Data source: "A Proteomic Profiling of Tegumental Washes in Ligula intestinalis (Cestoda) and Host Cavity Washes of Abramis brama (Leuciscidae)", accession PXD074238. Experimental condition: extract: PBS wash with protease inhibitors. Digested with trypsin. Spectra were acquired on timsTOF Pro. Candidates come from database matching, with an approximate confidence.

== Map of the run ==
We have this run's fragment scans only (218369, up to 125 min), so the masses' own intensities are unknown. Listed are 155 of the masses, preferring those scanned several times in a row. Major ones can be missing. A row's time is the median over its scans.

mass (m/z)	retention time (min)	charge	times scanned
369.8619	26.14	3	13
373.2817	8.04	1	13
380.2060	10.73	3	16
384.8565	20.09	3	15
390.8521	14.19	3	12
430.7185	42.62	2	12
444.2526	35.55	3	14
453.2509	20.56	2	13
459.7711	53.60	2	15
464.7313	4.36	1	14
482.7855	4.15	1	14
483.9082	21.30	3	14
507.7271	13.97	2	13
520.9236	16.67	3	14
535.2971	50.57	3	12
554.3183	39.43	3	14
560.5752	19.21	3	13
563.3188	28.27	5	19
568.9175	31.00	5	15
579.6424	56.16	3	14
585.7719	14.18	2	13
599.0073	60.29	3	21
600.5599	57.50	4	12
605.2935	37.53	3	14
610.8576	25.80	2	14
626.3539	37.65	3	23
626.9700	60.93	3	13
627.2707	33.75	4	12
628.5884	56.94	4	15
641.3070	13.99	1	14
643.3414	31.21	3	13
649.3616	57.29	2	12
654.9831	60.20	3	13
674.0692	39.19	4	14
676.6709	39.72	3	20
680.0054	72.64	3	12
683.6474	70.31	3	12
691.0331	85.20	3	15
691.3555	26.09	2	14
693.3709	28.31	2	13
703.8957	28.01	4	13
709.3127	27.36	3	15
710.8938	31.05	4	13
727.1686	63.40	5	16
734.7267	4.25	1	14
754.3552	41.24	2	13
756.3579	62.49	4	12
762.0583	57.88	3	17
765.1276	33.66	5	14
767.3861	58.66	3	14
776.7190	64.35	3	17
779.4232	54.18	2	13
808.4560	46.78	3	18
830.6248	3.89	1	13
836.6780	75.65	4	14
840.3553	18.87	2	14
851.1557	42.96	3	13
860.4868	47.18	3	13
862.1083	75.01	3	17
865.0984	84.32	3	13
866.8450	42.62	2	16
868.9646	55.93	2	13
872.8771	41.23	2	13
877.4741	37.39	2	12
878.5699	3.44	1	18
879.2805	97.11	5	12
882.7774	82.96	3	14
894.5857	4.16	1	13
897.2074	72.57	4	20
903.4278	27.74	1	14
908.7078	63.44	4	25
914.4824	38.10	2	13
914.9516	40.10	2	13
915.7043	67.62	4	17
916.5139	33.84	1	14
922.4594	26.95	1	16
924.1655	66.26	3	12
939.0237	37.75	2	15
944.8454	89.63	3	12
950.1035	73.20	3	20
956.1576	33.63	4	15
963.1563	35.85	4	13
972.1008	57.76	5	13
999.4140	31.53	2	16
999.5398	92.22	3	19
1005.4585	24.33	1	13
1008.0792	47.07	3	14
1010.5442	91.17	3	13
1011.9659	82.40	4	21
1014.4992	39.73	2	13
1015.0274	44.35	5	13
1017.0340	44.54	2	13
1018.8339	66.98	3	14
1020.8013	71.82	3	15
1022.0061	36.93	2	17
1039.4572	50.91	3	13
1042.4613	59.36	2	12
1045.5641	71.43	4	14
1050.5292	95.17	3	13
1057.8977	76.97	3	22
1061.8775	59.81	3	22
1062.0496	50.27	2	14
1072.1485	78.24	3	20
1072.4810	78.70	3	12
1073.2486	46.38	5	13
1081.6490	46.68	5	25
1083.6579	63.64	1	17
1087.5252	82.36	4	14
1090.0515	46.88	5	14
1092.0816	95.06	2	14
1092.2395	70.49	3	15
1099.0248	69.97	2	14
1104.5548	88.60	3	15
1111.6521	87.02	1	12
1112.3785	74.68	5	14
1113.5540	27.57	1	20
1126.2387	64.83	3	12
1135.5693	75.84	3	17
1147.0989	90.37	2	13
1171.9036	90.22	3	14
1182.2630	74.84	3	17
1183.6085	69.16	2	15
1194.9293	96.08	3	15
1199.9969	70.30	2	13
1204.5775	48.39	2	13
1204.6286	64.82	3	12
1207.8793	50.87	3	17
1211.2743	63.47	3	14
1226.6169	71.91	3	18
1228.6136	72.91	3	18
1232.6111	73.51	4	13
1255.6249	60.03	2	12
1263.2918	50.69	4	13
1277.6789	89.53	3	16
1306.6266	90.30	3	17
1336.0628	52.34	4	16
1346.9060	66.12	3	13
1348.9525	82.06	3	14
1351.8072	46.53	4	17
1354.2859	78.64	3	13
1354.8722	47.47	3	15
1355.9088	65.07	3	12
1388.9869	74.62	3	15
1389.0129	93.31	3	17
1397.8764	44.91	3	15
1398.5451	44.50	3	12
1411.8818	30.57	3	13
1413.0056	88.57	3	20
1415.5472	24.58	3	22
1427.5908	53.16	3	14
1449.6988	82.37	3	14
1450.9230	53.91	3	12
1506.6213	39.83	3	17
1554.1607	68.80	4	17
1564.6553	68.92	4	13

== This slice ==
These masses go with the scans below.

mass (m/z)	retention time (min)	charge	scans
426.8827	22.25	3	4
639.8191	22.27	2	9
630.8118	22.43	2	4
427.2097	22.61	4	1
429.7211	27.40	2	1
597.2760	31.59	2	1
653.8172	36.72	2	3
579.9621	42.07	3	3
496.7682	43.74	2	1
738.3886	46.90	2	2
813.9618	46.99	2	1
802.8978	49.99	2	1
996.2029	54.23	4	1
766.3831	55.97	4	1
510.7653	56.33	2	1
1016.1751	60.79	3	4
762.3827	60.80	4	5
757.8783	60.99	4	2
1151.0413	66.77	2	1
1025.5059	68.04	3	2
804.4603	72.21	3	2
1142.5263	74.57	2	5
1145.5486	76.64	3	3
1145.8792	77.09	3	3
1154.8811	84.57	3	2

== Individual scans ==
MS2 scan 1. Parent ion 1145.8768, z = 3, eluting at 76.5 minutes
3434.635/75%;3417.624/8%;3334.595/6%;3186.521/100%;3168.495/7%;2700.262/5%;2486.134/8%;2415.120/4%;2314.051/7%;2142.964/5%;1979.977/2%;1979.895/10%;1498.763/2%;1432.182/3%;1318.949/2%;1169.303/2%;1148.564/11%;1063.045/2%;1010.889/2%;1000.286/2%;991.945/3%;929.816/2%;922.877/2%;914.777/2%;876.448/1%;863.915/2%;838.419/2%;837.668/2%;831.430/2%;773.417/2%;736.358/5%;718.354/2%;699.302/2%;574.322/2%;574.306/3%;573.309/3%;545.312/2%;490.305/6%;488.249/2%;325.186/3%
Sequence: not identified

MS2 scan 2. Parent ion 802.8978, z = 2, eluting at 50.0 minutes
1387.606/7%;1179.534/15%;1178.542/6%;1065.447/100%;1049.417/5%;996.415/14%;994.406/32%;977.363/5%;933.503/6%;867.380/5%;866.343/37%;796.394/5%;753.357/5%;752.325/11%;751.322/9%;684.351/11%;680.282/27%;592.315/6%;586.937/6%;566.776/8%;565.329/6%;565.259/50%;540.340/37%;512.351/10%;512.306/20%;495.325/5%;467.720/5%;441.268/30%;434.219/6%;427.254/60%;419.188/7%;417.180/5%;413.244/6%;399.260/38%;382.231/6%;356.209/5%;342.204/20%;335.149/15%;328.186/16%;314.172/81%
Sequence: VVDLLAQDADMVC(cam)R
Chance of being right: 99%
Runners-up: none in contention
Marked peaks: 314.172 (b3) | 328.186 (internal VDL) | 335.149 (y2) | 342.204 (internal DLL) | 399.260 (a4) | 417.180 (internal ADMV) | 427.254 (b4) | 434.219 (y3) | 441.268 (internal VDLL) | 540.340 (b5) | 565.259 (y4) | 680.282 (y5) | 751.322 (y6) | 753.357 (y13^2) | 866.343 (y7) | 994.406 (y8) | 1065.447 (y9) | 1178.542 (y10)

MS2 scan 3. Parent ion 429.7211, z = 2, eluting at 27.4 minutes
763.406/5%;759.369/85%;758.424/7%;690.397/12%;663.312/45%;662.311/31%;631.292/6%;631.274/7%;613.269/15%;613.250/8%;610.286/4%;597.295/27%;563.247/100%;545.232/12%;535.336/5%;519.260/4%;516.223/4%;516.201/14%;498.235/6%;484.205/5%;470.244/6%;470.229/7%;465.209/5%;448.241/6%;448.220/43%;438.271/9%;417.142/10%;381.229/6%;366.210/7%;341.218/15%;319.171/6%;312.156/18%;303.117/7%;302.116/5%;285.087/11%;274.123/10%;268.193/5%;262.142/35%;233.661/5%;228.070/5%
Sequence: VPVDWDK
Chance of being right: 95%
Runners-up: none in contention
Marked peaks: 262.142 (y2) | 302.116 (internal DW) | 312.156 (internal PVD) | 417.142 (internal DWD) | 448.220 (y3) | 498.235 (internal PVDW) | 545.232 (y4-H2O) | 563.247 (y4) | 597.295 (b5) | 662.311 (y5) | 759.369 (y6)

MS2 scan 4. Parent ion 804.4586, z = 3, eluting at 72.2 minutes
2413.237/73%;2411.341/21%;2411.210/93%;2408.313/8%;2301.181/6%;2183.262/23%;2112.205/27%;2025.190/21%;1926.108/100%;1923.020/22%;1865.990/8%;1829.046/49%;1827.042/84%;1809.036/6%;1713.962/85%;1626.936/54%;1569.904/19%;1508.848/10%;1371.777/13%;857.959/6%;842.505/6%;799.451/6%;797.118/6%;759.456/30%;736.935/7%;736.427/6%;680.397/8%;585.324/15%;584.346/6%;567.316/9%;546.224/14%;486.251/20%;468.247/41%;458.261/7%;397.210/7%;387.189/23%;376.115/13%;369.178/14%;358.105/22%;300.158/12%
Sequence: VE(me)GSVVLSGVVENLQKPVVAFAR
Chance of being right: 40%
Runners-up: something else [60%]
Marked peaks: 300.158 (b3) | 369.178 (b4-H2O) | 387.189 (b4) | 458.261 (a5) | 468.247 (b5-H2O) | 486.251 (b5) | 567.316 (b6-H2O) | 585.324 (b6) | 680.397 (b7-H2O) | 759.456 (y7) | 1371.777 (y12) | 1569.904 (y14) | 1626.936 (y15) | 1713.962 (y16) | 1809.036 (y17-H2O) | 1827.042 (y17) | 1926.108 (y18) | 2025.190 (y19) | 2112.205 (y20)

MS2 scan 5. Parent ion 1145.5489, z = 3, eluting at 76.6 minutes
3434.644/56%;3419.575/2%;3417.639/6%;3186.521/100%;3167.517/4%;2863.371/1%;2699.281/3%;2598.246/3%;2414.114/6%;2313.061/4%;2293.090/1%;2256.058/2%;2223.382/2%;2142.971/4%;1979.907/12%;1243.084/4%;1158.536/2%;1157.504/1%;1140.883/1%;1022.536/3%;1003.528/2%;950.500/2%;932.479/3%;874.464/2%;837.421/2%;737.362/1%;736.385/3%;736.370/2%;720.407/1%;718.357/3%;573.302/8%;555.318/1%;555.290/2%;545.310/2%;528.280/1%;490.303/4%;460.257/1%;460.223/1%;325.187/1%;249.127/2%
Sequence: TFPNLYTLATGLYPESHGIVC(cam)NSMYDPVFK
Chance of being right: 90%
Runners-up: none in contention
Marked peaks: 249.127 (b2) | 325.187 (internal PNL) | 460.223 (b4) | 490.303 (y4) | 545.310 (a5) | 555.290 (b5-H2O) | 573.302 (b5) | 718.357 (b6-H2O) | 736.370 (b6) | 837.421 (b7) | 932.479 (b8-H2O) | 950.500 (b8) | 1003.528 (b9-H2O) | 1243.084 (y22^2) | 1979.907 (y17) | 2142.971 (y18) | 2256.058 (y19) | 2313.061 (y20) | 2414.114 (y21) | 2598.246 (y23) | 2699.281 (y24) | 3186.521 (y28) | 3434.644 (parent)

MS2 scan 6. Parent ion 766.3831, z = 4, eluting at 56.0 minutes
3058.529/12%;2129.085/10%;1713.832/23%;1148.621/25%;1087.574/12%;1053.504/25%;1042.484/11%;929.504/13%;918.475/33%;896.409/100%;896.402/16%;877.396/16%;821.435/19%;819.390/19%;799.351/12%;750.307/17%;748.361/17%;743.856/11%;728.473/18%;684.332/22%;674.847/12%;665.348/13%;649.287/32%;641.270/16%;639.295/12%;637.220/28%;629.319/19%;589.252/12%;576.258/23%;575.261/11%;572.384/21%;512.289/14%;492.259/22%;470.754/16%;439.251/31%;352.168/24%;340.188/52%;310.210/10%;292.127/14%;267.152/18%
Sequence: YASIC(cam)QM(ox)HGIVPIVEPEILPDGDHDLK
Chance of being right: 90%
Runners-up: none in contention
Marked peaks: 310.210 (internal IVP) | 340.188 (internal PEI) | 439.251 (internal PIVE) | 512.289 (y4) | 589.252 (b10^2) | 637.220 (internal PDGDHD) | 665.348 (internal PIVEPE) | 674.847 (y12^2) | 684.332 (y6) | 743.856 (b13^2) | 799.351 (y7) | 896.409 (y8)

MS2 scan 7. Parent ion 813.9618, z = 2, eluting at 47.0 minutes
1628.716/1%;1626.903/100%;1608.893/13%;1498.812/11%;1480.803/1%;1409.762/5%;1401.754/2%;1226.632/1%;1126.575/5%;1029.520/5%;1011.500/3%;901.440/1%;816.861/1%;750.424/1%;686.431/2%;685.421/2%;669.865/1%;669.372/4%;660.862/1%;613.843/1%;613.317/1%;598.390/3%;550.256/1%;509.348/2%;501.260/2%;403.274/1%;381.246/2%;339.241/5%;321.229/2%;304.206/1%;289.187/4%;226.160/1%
Sequence: KPIGLC(cam)C(cam)ISPVLAAK
Chance of being right: 99%
Runners-up: none in contention
Marked peaks: 289.187 (y3) | 321.229 (b3-H2O) | 339.241 (b3) | 381.246 (internal PIGL) | 509.348 (b5) | 598.390 (y6) | 613.317 (b11^2) | 660.862 (b12-H2O^2) | 669.372 (b6) | 669.865 (b12^2) | 685.421 (y7) | 1011.500 (b9-H2O) | 1029.520 (b9) | 1126.575 (b10) | 1401.754 (y13) | 1409.762 (b13) | 1480.803 (b14) | 1498.812 (y14) | 1626.903 (parent)

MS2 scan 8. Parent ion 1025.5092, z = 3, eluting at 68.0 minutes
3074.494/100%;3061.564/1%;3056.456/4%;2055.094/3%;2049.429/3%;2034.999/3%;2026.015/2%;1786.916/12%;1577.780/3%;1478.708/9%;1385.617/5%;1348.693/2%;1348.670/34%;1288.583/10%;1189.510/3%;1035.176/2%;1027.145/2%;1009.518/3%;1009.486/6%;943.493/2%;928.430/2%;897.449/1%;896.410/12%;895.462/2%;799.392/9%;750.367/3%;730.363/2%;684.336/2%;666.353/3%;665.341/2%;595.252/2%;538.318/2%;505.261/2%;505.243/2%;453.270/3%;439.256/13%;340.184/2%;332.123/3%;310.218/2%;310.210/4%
Sequence: (fo)-YASIC(cam)QMHGIVPIVEPEILPDGDHDLK
Chance of being right: 25%
Runners-up: YAS(fo)IC(cam)QMHGIVPIVEPEILPDGDHDLK [5%]; something else [70%]
Marked peaks (first sequence): 310.210 (internal IVP) | 332.123 (b3-H2O) | 340.184 (internal PEI) | 439.256 (internal PIVE) | 453.270 (internal PEIL) | 505.243 (y9^2) | 595.252 (b10^2) | 684.336 (y6) | 730.363 (y13-H2O^2) | 799.392 (b14^2) | 896.410 (y8) | 943.493 (y17^2) | 1009.486 (y9) | 1189.510 (b10) | 1288.583 (b11) | 1348.670 (y12) | 1385.617 (b12) | 1786.916 (y16) | 3074.494 (parent)

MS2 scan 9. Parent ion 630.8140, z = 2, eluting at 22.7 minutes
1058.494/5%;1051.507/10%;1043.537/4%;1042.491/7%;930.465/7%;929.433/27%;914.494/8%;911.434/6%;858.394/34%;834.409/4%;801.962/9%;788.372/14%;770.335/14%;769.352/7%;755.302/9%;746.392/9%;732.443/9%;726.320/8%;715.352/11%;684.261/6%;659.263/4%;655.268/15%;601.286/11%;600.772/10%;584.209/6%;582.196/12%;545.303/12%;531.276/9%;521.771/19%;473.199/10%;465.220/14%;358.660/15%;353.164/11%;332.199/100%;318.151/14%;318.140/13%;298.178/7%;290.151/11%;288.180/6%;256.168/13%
Sequence: AFLAAADKDGD(-h2o)GK
Chance of being right: 40%
Runners-up: AFLAAADKD(-h2o)GDGK [40%]; something else [20%]
Marked peaks (first sequence): 332.199 (b3) | 358.660 (y7^2) | 465.220 (y10^2) | 473.199 (y5) | 521.771 (y11^2) | 545.303 (b6) | 601.286 (y6) | 769.352 (y8-H2O) | 770.335 (y8-NH3) | 858.394 (y9) | 911.434 (y10-H2O) | 929.433 (y10)

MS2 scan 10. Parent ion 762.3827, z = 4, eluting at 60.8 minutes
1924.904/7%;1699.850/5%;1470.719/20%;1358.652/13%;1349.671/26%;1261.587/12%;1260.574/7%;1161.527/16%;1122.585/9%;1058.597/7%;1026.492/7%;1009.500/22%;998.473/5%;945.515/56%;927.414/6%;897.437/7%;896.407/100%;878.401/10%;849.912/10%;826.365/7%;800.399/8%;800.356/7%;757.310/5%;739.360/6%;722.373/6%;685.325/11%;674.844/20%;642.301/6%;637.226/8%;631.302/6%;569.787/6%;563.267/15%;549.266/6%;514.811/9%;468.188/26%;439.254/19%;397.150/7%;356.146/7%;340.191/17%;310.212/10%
Sequence: YASIC(cam)QMHGIVPIVEPEILPDGDHDLK
Chance of being right: 90%
Runners-up: none in contention
Marked peaks: 310.212 (internal IVP) | 356.146 (internal EPE) | 439.254 (internal PIVE) | 674.844 (y12^2) | 739.360 (y13^2) | 849.912 (b15^2) | 878.401 (y8-H2O) | 896.407 (y8) | 1009.500 (y9) | 1122.585 (y10) | 1161.527 (b10) | 1260.574 (b11) | 1470.719 (b13) | 1924.904 (b17)

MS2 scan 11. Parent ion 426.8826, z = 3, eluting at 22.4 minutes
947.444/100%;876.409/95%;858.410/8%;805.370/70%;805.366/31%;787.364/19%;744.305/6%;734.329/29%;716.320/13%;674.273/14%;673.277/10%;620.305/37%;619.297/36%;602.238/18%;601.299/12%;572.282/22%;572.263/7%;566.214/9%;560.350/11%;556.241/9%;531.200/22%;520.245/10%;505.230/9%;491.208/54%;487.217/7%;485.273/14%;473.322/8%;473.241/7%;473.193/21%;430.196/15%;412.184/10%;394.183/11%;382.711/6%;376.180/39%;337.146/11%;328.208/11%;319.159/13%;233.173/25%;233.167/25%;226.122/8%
Sequence: AFLAAADKDGDGK
Chance of being right: 99%
Runners-up: none in contention
Marked peaks: 319.159 (y3) | 376.180 (y4) | 394.183 (y8-H2O^2) | 430.196 (y9-NH3^2) | 473.193 (y5-H2O) | 491.208 (y5) | 601.299 (y6-H2O) | 619.297 (y6) | 716.320 (y7-H2O) | 734.329 (y7) | 787.364 (y8-H2O) | 805.370 (y8) | 858.410 (y9-H2O) | 876.409 (y9) | 947.444 (y10)

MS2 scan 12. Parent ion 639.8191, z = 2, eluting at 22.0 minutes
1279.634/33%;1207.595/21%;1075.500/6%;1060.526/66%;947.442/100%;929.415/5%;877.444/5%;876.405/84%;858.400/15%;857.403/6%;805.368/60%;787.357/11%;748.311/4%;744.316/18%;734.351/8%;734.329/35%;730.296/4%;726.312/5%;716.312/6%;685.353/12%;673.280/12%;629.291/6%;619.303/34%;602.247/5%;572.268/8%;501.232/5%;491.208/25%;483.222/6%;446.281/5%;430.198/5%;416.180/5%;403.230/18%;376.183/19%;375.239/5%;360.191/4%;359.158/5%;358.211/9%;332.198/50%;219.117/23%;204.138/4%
Same neutral mass as scan 11, at another charge and at about the same time. Shared peaks include that scan's y4, y5, y6, y7, y8, y9 and y10.
Sequence: AFLAAADKDGDGK
Chance of being right: 99%
Runners-up: none in contention
Marked peaks: 332.198 (b3) | 359.158 (y4-NH3) | 375.239 (a4) | 376.183 (y4) | 403.230 (b4) | 416.180 (internal DKDG) | 430.198 (y9-NH3^2) | 491.208 (y5) | 619.303 (y6) | 716.312 (y7-H2O) | 734.329 (y7) | 787.357 (y8-H2O) | 805.368 (y8) | 858.400 (y9-H2O) | 876.405 (y9) | 947.442 (y10) | 1060.526 (y11) | 1075.500 (b11) | 1207.595 (y12)

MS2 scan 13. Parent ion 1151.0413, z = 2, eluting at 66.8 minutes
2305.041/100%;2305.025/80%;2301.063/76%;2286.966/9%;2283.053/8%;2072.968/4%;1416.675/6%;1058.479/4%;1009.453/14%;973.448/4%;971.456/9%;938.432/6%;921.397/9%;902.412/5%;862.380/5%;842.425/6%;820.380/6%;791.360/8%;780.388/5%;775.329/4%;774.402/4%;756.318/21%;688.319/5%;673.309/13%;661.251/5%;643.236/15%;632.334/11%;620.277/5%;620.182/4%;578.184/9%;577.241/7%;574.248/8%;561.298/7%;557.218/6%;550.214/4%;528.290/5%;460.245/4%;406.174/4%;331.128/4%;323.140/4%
Sequence: QEGDFTLFAPTDEAFAGLSER
Chance of being right: 90%
Runners-up: none in contention
Marked peaks: 561.298 (y5) | 632.334 (y6) | 661.251 (b6-NH3) | 791.360 (b7) | 921.397 (b8-NH3) | 938.432 (b8) | 1009.453 (b9) | 2301.063 (parent)

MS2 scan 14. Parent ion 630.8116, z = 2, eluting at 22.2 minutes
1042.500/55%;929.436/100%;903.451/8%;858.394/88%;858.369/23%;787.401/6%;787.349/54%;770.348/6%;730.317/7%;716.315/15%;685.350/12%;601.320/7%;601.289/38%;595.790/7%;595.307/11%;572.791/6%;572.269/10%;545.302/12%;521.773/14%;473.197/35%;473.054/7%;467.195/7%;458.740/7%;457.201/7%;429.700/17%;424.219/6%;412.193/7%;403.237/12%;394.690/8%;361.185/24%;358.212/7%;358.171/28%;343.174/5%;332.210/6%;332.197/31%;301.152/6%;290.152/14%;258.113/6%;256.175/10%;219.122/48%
Compared with scan 12, the neutral mass is about 18.02 Da lighter. Shared peaks include that scan's b3 and b4. Shifted by that mass: that scan's y4 to 358.171, y5 to 473.197, y6 to 601.289, y7 to 716.315, y8 to 787.349.
Sequence: AFLAAADKDGD(-h2o)GK
Chance of being right: 85%
Runners-up: something else [15%]
Marked peaks: 301.152 (y3) | 332.197 (b3) | 358.171 (y4) | 403.237 (b4) | 429.700 (y9^2) | 473.197 (y5) | 545.302 (b6) | 595.307 (y12^2) | 601.289 (y6) | 716.315 (y7) | 787.349 (y8) | 858.394 (y9) | 903.451 (b9) | 929.436 (y10) | 1042.500 (y11)

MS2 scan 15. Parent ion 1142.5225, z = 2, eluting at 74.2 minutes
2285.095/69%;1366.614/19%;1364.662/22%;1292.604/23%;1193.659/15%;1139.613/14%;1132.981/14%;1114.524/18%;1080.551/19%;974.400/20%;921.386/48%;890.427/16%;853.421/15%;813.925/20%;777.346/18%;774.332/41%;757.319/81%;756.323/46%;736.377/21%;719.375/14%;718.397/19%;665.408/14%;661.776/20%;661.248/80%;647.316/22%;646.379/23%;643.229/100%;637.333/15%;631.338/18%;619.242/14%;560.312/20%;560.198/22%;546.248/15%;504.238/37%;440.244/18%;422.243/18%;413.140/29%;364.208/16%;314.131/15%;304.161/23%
Sequence: (pyro)-QEGDFTLFAPTDEAFAGLSER
Chance of being right: 90%
Runners-up: none in contention
Marked peaks: 304.161 (y2) | 560.198 (b5) | 643.229 (b6-H2O) | 661.248 (b6) | 756.323 (b7-H2O) | 757.319 (b7-NH3) | 774.332 (b7) | 921.386 (b8) | 1292.604 (y12)

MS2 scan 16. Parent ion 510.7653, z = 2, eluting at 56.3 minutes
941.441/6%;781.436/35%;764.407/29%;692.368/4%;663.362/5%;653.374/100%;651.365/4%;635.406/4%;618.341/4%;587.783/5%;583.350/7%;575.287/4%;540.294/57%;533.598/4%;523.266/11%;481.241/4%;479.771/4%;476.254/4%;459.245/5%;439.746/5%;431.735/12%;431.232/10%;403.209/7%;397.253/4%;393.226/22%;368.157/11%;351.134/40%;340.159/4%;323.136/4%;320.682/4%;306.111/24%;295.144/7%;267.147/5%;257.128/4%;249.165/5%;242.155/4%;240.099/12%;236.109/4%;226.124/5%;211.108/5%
Sequence: (fo)-NPQLFFAR
Chance of being right: 80%
Runners-up: something else [20%]
Marked peaks: 240.099 (b2) | 295.144 (internal FF) | 340.159 (a3) | 351.134 (b3-NH3) | 368.157 (b3) | 393.226 (y3) | 431.232 (y7-NH3^2) | 439.746 (y7^2) | 481.241 (b4) | 523.266 (y4-NH3) | 540.294 (y4) | 653.374 (y5) | 764.407 (y6-NH3) | 781.436 (y6)

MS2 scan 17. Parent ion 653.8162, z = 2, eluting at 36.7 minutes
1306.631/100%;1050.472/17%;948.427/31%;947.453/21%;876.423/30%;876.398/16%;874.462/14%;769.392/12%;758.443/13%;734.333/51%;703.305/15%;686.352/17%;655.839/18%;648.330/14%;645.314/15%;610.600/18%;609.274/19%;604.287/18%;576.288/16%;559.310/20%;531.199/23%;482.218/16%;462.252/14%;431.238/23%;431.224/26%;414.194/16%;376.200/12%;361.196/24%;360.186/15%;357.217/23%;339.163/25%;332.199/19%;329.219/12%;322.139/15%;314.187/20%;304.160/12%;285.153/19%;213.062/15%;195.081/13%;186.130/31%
Sequence: unknown

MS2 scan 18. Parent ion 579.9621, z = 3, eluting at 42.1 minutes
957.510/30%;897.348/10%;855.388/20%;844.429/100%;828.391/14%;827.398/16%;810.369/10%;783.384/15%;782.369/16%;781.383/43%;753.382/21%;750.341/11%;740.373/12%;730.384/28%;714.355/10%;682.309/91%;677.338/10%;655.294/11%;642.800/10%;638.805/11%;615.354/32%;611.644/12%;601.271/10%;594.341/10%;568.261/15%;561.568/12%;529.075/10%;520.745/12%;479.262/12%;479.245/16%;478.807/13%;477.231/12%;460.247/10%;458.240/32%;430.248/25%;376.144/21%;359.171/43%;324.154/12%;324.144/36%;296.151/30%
Sequence: HWPFNVINDNSR(me)PK
Chance of being right: 80%
Runners-up: something else [20%]
Marked peaks: 296.151 (a2) | 324.144 (b2) | 359.171 (internal PFN) | 458.240 (internal PFNV) | 479.262 (y8^2) | 568.261 (b4) | 615.354 (y5) | 682.309 (b5) | 730.384 (y6) | 753.382 (a6) | 781.383 (b6) | 827.398 (y7-NH3) | 844.429 (y7) | 957.510 (y8)

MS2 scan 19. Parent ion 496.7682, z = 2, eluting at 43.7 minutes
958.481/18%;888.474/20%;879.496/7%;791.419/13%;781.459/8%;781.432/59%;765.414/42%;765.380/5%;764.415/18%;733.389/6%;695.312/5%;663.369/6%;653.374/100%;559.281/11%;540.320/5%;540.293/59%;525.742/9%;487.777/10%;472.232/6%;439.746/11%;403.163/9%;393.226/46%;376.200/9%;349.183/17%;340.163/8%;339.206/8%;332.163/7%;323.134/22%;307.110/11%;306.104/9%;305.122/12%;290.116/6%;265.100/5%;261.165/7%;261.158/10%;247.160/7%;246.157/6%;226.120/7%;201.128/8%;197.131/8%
Sequence: NPQLFFAR
Chance of being right: 99%
Runners-up: none in contention
Marked peaks: 226.120 (internal PQ) | 246.157 (y2) | 261.158 (internal LF) | 323.134 (b3-NH3) | 340.163 (b3) | 376.200 (y3-NH3) | 393.226 (y3) | 439.746 (y7^2) | 540.293 (y4) | 653.374 (y5) | 764.415 (y6-NH3) | 781.432 (y6)

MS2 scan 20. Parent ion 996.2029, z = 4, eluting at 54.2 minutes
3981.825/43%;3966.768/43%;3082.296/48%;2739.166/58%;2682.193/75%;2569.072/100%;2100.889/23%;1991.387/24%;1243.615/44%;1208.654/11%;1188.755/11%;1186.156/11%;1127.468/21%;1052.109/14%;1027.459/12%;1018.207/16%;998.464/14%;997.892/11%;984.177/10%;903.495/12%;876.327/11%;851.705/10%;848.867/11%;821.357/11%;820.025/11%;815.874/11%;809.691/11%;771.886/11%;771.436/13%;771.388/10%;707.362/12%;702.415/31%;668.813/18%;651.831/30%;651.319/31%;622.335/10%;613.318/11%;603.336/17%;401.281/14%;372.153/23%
Sequence: KVDVDEYDENKFVDEEEGGENQLGPDEAEVDSLIR
Chance of being right: 60%
Runners-up: something else [40%]
Marked peaks: 372.153 (internal ENQ) | 401.281 (y3) | 603.336 (y5) | 613.318 (y11-H2O^2) | 702.415 (y6) | 707.362 (y13^2) | 771.388 (y14^2) | 771.886 (y14^2+i) | 1027.459 (b27^3) | 1243.615 (y11) | 1991.387 (parent^2) | 2569.072 (b22) | 2682.193 (b23) | 2739.166 (b24)

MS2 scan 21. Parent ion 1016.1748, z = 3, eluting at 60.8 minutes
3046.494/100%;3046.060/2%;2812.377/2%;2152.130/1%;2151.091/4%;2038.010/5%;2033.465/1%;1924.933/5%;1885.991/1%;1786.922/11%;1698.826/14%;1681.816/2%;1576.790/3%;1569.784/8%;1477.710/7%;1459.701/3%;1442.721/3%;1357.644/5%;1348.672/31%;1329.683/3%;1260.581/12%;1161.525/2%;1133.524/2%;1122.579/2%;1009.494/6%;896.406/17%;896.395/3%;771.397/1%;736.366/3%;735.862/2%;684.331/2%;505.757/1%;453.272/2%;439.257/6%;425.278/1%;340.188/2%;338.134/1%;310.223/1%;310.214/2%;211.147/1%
The same neutral mass as scan 10, at another charge and at about the same time. Shared peaks include scan 10's b10, b11, b17, y8, y9 and y10.
Sequence: YASIC(cam)QMHGIVPIVEPEILPDGDHDLK
Chance of being right: 90%
Runners-up: none in contention
Marked peaks: 310.214 (internal IVP) | 340.188 (internal PEI) | 439.257 (internal PIVE) | 453.272 (internal PEIL) | 684.331 (y6) | 735.862 (b13^2) | 736.366 (b13^2+i) | 896.406 (y8) | 1009.494 (y9) | 1122.579 (y10) | 1133.524 (a10) | 1161.525 (b10) | 1260.581 (b11) | 1348.672 (y12) | 1357.644 (b12) | 1459.701 (y13-H2O) | 1477.710 (y13) | 1569.784 (b14) | 1576.790 (y14) | 1681.816 (b15-NH3) | 1698.826 (b15) | 1786.922 (y16) | 1885.991 (y17) | 1924.933 (b17) | 2038.010 (b18) | 2151.091 (b19) | 2812.377 (y25) | 3046.494 (parent)

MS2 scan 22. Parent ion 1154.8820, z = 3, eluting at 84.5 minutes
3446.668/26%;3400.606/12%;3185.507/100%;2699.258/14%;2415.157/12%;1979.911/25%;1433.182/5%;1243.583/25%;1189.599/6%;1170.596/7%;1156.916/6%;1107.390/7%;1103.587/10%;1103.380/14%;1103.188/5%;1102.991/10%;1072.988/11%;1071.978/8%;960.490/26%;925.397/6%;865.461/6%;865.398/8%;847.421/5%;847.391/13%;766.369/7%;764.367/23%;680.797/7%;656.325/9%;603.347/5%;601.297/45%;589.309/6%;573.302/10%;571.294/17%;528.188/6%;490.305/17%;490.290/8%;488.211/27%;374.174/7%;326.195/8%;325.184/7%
Sequence: (fo)-TFPNLYTLATGLYPESHGIVC(cam)NSMYDPVFK
Chance of being right: 40%
Runners-up: something else [60%]
Marked peaks: 325.184 (internal PNL) | 374.174 (b3) | 488.211 (b4) | 490.305 (y4) | 573.302 (a5) | 601.297 (b5) | 764.367 (b6) | 847.391 (b7-H2O) | 865.398 (b7) | 960.490 (b8-H2O) | 1071.978 (y18^2) | 1189.599 (b11-H2O) | 1979.911 (y17) | 2699.258 (y24)

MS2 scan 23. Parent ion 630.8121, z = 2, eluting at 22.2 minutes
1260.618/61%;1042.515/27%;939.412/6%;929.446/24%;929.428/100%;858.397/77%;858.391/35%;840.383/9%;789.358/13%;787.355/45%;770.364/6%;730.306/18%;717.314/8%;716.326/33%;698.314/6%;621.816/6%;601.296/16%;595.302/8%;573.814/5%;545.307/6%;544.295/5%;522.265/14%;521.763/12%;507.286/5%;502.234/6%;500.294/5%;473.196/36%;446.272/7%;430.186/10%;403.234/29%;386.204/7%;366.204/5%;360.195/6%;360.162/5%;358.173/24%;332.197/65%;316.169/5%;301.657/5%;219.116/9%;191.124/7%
Same precursor as scan 14 and at about the same time. Shared peaks include that scan's y5, y6, y7, y8, y9, y10, y11 and y12^2.
Sequence: AFLAAADKDGD(-h2o)GK
Chance of being right: 80%
Runners-up: AFLAAADKD(-h2o)GDGK [5%]; something else [15%]
Marked peaks (first sequence): 219.116 (b2) | 332.197 (b3) | 358.173 (y4) | 386.204 (b8-NH3^2) | 403.234 (b4) | 473.196 (y5) | 521.763 (y11^2) | 522.265 (y11^2+i) | 545.307 (b6) | 595.302 (y12^2) | 601.296 (y6) | 621.816 (parent-H2O^2) | 698.314 (y7-H2O) | 716.326 (y7) | 787.355 (y8) | 840.383 (y9-H2O) | 858.397 (y9) | 929.428 (y10) | 1042.515 (y11) | 1260.618 (parent)

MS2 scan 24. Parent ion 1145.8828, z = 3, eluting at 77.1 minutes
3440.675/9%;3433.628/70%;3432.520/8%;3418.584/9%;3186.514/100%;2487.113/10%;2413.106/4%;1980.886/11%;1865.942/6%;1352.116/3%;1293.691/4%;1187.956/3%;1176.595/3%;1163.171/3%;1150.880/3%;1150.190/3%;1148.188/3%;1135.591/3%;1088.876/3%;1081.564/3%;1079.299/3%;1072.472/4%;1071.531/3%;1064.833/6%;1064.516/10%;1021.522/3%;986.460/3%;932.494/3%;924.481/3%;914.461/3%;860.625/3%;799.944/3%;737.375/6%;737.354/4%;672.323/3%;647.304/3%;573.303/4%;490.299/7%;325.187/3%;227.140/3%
Compared with scan 5, the neutral mass is about 1.00 Da heavier. Shared peaks include scan 5's b5 and y4. Moved by the same mass: that scan's y17 to 1980.886.
Sequence: TFPNLYTLATGLYPESHGIVC(cam)N(deam)SMYDPVFK
Chance of being right: 50%
Runners-up: something else [50%]
Marked peaks: 490.299 (y4) | 573.303 (b5) | 737.354 (y12^2) | 932.494 (b8-H2O) | 986.460 (y8) | 1021.522 (b9) | 1072.472 (y18^2) | 1980.886 (y17)

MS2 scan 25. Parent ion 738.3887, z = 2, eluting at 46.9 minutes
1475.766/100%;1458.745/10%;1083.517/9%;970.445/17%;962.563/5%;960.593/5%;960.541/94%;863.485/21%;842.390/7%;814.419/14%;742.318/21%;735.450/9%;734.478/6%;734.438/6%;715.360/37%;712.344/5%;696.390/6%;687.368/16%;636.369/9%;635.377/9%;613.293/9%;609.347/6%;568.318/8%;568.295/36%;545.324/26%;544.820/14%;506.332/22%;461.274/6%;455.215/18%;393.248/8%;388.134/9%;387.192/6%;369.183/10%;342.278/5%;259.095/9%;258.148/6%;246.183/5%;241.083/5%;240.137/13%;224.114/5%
Sequence: (ac)-SEEKPEVELFVK
Chance of being right: 99%
Runners-up: none in contention
Marked peaks: 241.083 (b2-H2O) | 246.183 (y2) | 259.095 (b2) | 388.134 (b3) | 393.248 (y3) | 455.215 (internal PEVE) | 506.332 (y4) | 544.820 (y9^2) | 568.295 (internal PEVEL) | 609.347 (y10^2) | 613.293 (b5) | 635.377 (y5) | 715.360 (internal PEVELF) | 734.438 (y6) | 742.318 (b6) | 863.485 (y7) | 960.541 (y8) | 970.445 (b8) | 1083.517 (b9) | 1475.766 (parent)

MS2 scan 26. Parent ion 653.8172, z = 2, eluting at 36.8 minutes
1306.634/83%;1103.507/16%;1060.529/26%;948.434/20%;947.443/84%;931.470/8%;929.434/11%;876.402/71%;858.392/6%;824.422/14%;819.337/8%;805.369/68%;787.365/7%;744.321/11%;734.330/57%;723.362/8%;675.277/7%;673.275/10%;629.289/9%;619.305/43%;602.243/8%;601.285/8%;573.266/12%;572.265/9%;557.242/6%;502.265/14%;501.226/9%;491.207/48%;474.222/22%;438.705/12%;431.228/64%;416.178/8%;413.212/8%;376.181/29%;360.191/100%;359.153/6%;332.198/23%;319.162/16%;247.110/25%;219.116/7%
Against scan 11, this peptide measures about 27.99 Da heavier. Shared peaks include that scan's y3, y4, y5, y6, y7, y8, y9 and y10.
Sequence: (fo)-AFLAAADKDGDGK
Chance of being right: 90%
Runners-up: none in contention
Marked peaks: 219.116 (a2) | 247.110 (b2) | 319.162 (y3) | 332.198 (a3) | 359.153 (y4-NH3) | 360.191 (b3) | 376.181 (y4) | 413.212 (b4-H2O) | 416.178 (internal DKDG) | 431.228 (b4) | 438.705 (y9^2) | 474.222 (y10^2) | 491.207 (y5) | 502.265 (b5) | 601.285 (y6-H2O) | 619.305 (y6) | 734.330 (y7) | 787.365 (y8-H2O) | 805.369 (y8) | 858.392 (y9-H2O) | 876.402 (y9) | 929.434 (y10-H2O) | 947.443 (y10) | 1060.529 (y11) | 1103.507 (b11) | 1306.634 (parent)

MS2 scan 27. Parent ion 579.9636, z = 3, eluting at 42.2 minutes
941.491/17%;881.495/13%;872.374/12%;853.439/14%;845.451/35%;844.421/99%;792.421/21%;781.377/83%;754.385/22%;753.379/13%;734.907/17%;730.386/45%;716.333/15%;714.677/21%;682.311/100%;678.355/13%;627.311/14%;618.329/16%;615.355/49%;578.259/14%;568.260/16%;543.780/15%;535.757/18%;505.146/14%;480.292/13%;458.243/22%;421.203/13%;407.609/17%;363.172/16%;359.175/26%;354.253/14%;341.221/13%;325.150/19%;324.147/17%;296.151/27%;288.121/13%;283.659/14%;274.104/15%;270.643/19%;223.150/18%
Sequence: HWPFNVINDNSR(me)PK
Chance of being right: 80%
Runners-up: something else [20%]
Marked peaks: 296.151 (a2) | 324.147 (b2) | 421.203 (b3) | 458.243 (internal PFNV) | 568.260 (b4) | 615.355 (y5) | 682.311 (b5) | 730.386 (y6) | 753.379 (a6) | 781.377 (b6) | 844.421 (y7)

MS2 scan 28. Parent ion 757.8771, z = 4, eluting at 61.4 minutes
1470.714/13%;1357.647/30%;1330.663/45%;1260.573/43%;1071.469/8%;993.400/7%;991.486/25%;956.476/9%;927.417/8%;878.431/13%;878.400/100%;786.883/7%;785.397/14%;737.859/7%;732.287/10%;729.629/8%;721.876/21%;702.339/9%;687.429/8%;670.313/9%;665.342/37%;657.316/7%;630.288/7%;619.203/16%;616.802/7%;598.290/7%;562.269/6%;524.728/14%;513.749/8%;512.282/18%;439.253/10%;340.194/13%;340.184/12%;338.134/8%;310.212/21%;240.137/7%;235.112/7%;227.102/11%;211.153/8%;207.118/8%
Sequence: YASIC(cam)QMHGIVPIVEPEILPDGD(-h2o)HDLK
Chance of being right: 20%
Runners-up: YASIC(cam)QMHGIVPIVEPEILPD(-h2o)GDHDLK [20%]; something else [60%]
Marked peaks (first sequence): 227.102 (internal EP) | 235.112 (b2) | 310.212 (internal IVP) | 340.184 (internal PEI) | 439.253 (internal PIVE) | 512.282 (y4) | 524.728 (b9^2) | 657.316 (y12-NH3^2) | 670.313 (b12-H2O^2) | 785.397 (b14^2) | 878.400 (y8) | 991.486 (y9) | 1260.573 (b11) | 1330.663 (y12) | 1357.647 (b12) | 1470.714 (b13)

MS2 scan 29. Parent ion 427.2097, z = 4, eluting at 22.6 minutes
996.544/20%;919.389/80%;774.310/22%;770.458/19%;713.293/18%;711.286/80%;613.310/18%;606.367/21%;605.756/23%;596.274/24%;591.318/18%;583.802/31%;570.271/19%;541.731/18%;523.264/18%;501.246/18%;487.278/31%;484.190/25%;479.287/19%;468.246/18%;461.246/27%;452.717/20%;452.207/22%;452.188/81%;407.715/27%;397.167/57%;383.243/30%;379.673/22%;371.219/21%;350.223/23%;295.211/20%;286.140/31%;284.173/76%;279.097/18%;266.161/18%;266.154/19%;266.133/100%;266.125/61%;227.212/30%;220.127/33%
Sequence: HQADVC(cam)HAYQIVHK
Chance of being right: 99%
Runners-up: none in contention
Marked peaks: 266.125 (b2) | 266.161 (y2-H2O) | 284.173 (y2) | 286.140 (internal ADV) | 383.243 (y3) | 397.167 (internal VC(cam)H) | 452.188 (b4) | 541.731 (b9^2) | 605.756 (b10^2) | 711.286 (b6) | 919.389 (b8)

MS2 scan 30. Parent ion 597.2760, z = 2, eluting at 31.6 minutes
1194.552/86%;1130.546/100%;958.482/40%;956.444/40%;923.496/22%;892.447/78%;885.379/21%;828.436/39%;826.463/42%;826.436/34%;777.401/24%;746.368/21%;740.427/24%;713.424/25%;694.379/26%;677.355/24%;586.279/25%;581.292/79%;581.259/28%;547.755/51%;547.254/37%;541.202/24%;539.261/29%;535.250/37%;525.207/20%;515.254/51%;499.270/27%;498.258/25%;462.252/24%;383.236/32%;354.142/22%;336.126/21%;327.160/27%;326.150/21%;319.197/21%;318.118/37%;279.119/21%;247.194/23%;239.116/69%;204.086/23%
Sequence: unknown

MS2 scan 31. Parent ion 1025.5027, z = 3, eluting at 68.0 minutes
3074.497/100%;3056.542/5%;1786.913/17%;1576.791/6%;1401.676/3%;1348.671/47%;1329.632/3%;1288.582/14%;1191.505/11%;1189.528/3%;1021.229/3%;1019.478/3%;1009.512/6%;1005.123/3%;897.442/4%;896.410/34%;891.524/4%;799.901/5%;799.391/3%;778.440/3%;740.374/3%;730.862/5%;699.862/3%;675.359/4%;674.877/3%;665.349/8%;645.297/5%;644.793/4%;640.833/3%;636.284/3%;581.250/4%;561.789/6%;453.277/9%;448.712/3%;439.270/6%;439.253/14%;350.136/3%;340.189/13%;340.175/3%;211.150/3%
Sequence: (fo)-YASIC(cam)QMHGIVPIVEPEILPDGDHDLK
Chance of being right: 25%
Runners-up: YAS(fo)IC(cam)QMHGIVPIVEPEILPDGDHDLK [5%]; something else [70%]
Marked peaks (first sequence): 340.189 (internal PEI) | 350.136 (b3) | 439.253 (internal PIVE) | 448.712 (y8^2) | 561.789 (y10^2) | 636.284 (b11-NH3^2) | 644.793 (b11^2) | 645.297 (b11^2+i) | 665.349 (internal PIVEPE) | 730.862 (y13-NH3^2) | 799.391 (b14^2) | 896.410 (y8) | 1009.512 (y9) | 1189.528 (b10) | 1288.582 (b11) | 1348.671 (y12) | 1576.791 (y14) | 1786.913 (y16) | 3074.497 (parent)

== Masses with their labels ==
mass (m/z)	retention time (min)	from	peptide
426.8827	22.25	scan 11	AFLAAADKDGDGK
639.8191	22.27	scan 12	AFLAAADKDGDGK
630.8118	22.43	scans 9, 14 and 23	AFLAAADKDGD(-h2o)GK
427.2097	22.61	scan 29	HQADVC(cam)HAYQIVHK
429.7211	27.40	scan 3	VPVDWDK
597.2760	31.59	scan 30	unknown
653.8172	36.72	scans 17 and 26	(fo)-AFLAAADKDGDGK
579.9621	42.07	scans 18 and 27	HWPFNVINDNSR(me)PK (uncertain)
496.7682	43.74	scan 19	NPQLFFAR
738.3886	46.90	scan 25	(ac)-SEEKPEVELFVK
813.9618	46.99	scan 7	KPIGLC(cam)C(cam)ISPVLAAK
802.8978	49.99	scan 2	VVDLLAQDADMVC(cam)R
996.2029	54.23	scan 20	KVDVDEYDENKFVDEEEGGENQLGPDEAEVDSLIR (uncertain)
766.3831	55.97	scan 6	YASIC(cam)QM(ox)HGIVPIVEPEILPDGDHDLK
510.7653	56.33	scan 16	(fo)-NPQLFFAR (uncertain)
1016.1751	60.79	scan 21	YASIC(cam)QMHGIVPIVEPEILPDGDHDLK
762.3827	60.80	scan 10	YASIC(cam)QMHGIVPIVEPEILPDGDHDLK
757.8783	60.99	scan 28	YASIC(cam)QMHGIVPIVEPEILPDGD(-h2o)HDLK (only a guess)
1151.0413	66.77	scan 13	QEGDFTLFAPTDEAFAGLSER
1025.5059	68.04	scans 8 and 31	(fo)-YASIC(cam)QMHGIVPIVEPEILPDGDHDLK (only a guess)
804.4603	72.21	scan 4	VE(me)GSVVLSGVVENLQKPVVAFAR (only a guess)
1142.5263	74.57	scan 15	(pyro)-QEGDFTLFAPTDEAFAGLSER
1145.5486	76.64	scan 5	TFPNLYTLATGLYPESHGIVC(cam)NSMYDPVFK
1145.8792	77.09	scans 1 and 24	TFPNLYTLATGLYPESHGIVC(cam)N(deam)SMYDPVFK (uncertain)
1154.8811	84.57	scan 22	(fo)-TFPNLYTLATGLYPESHGIVC(cam)NSMYDPVFK (only a guess)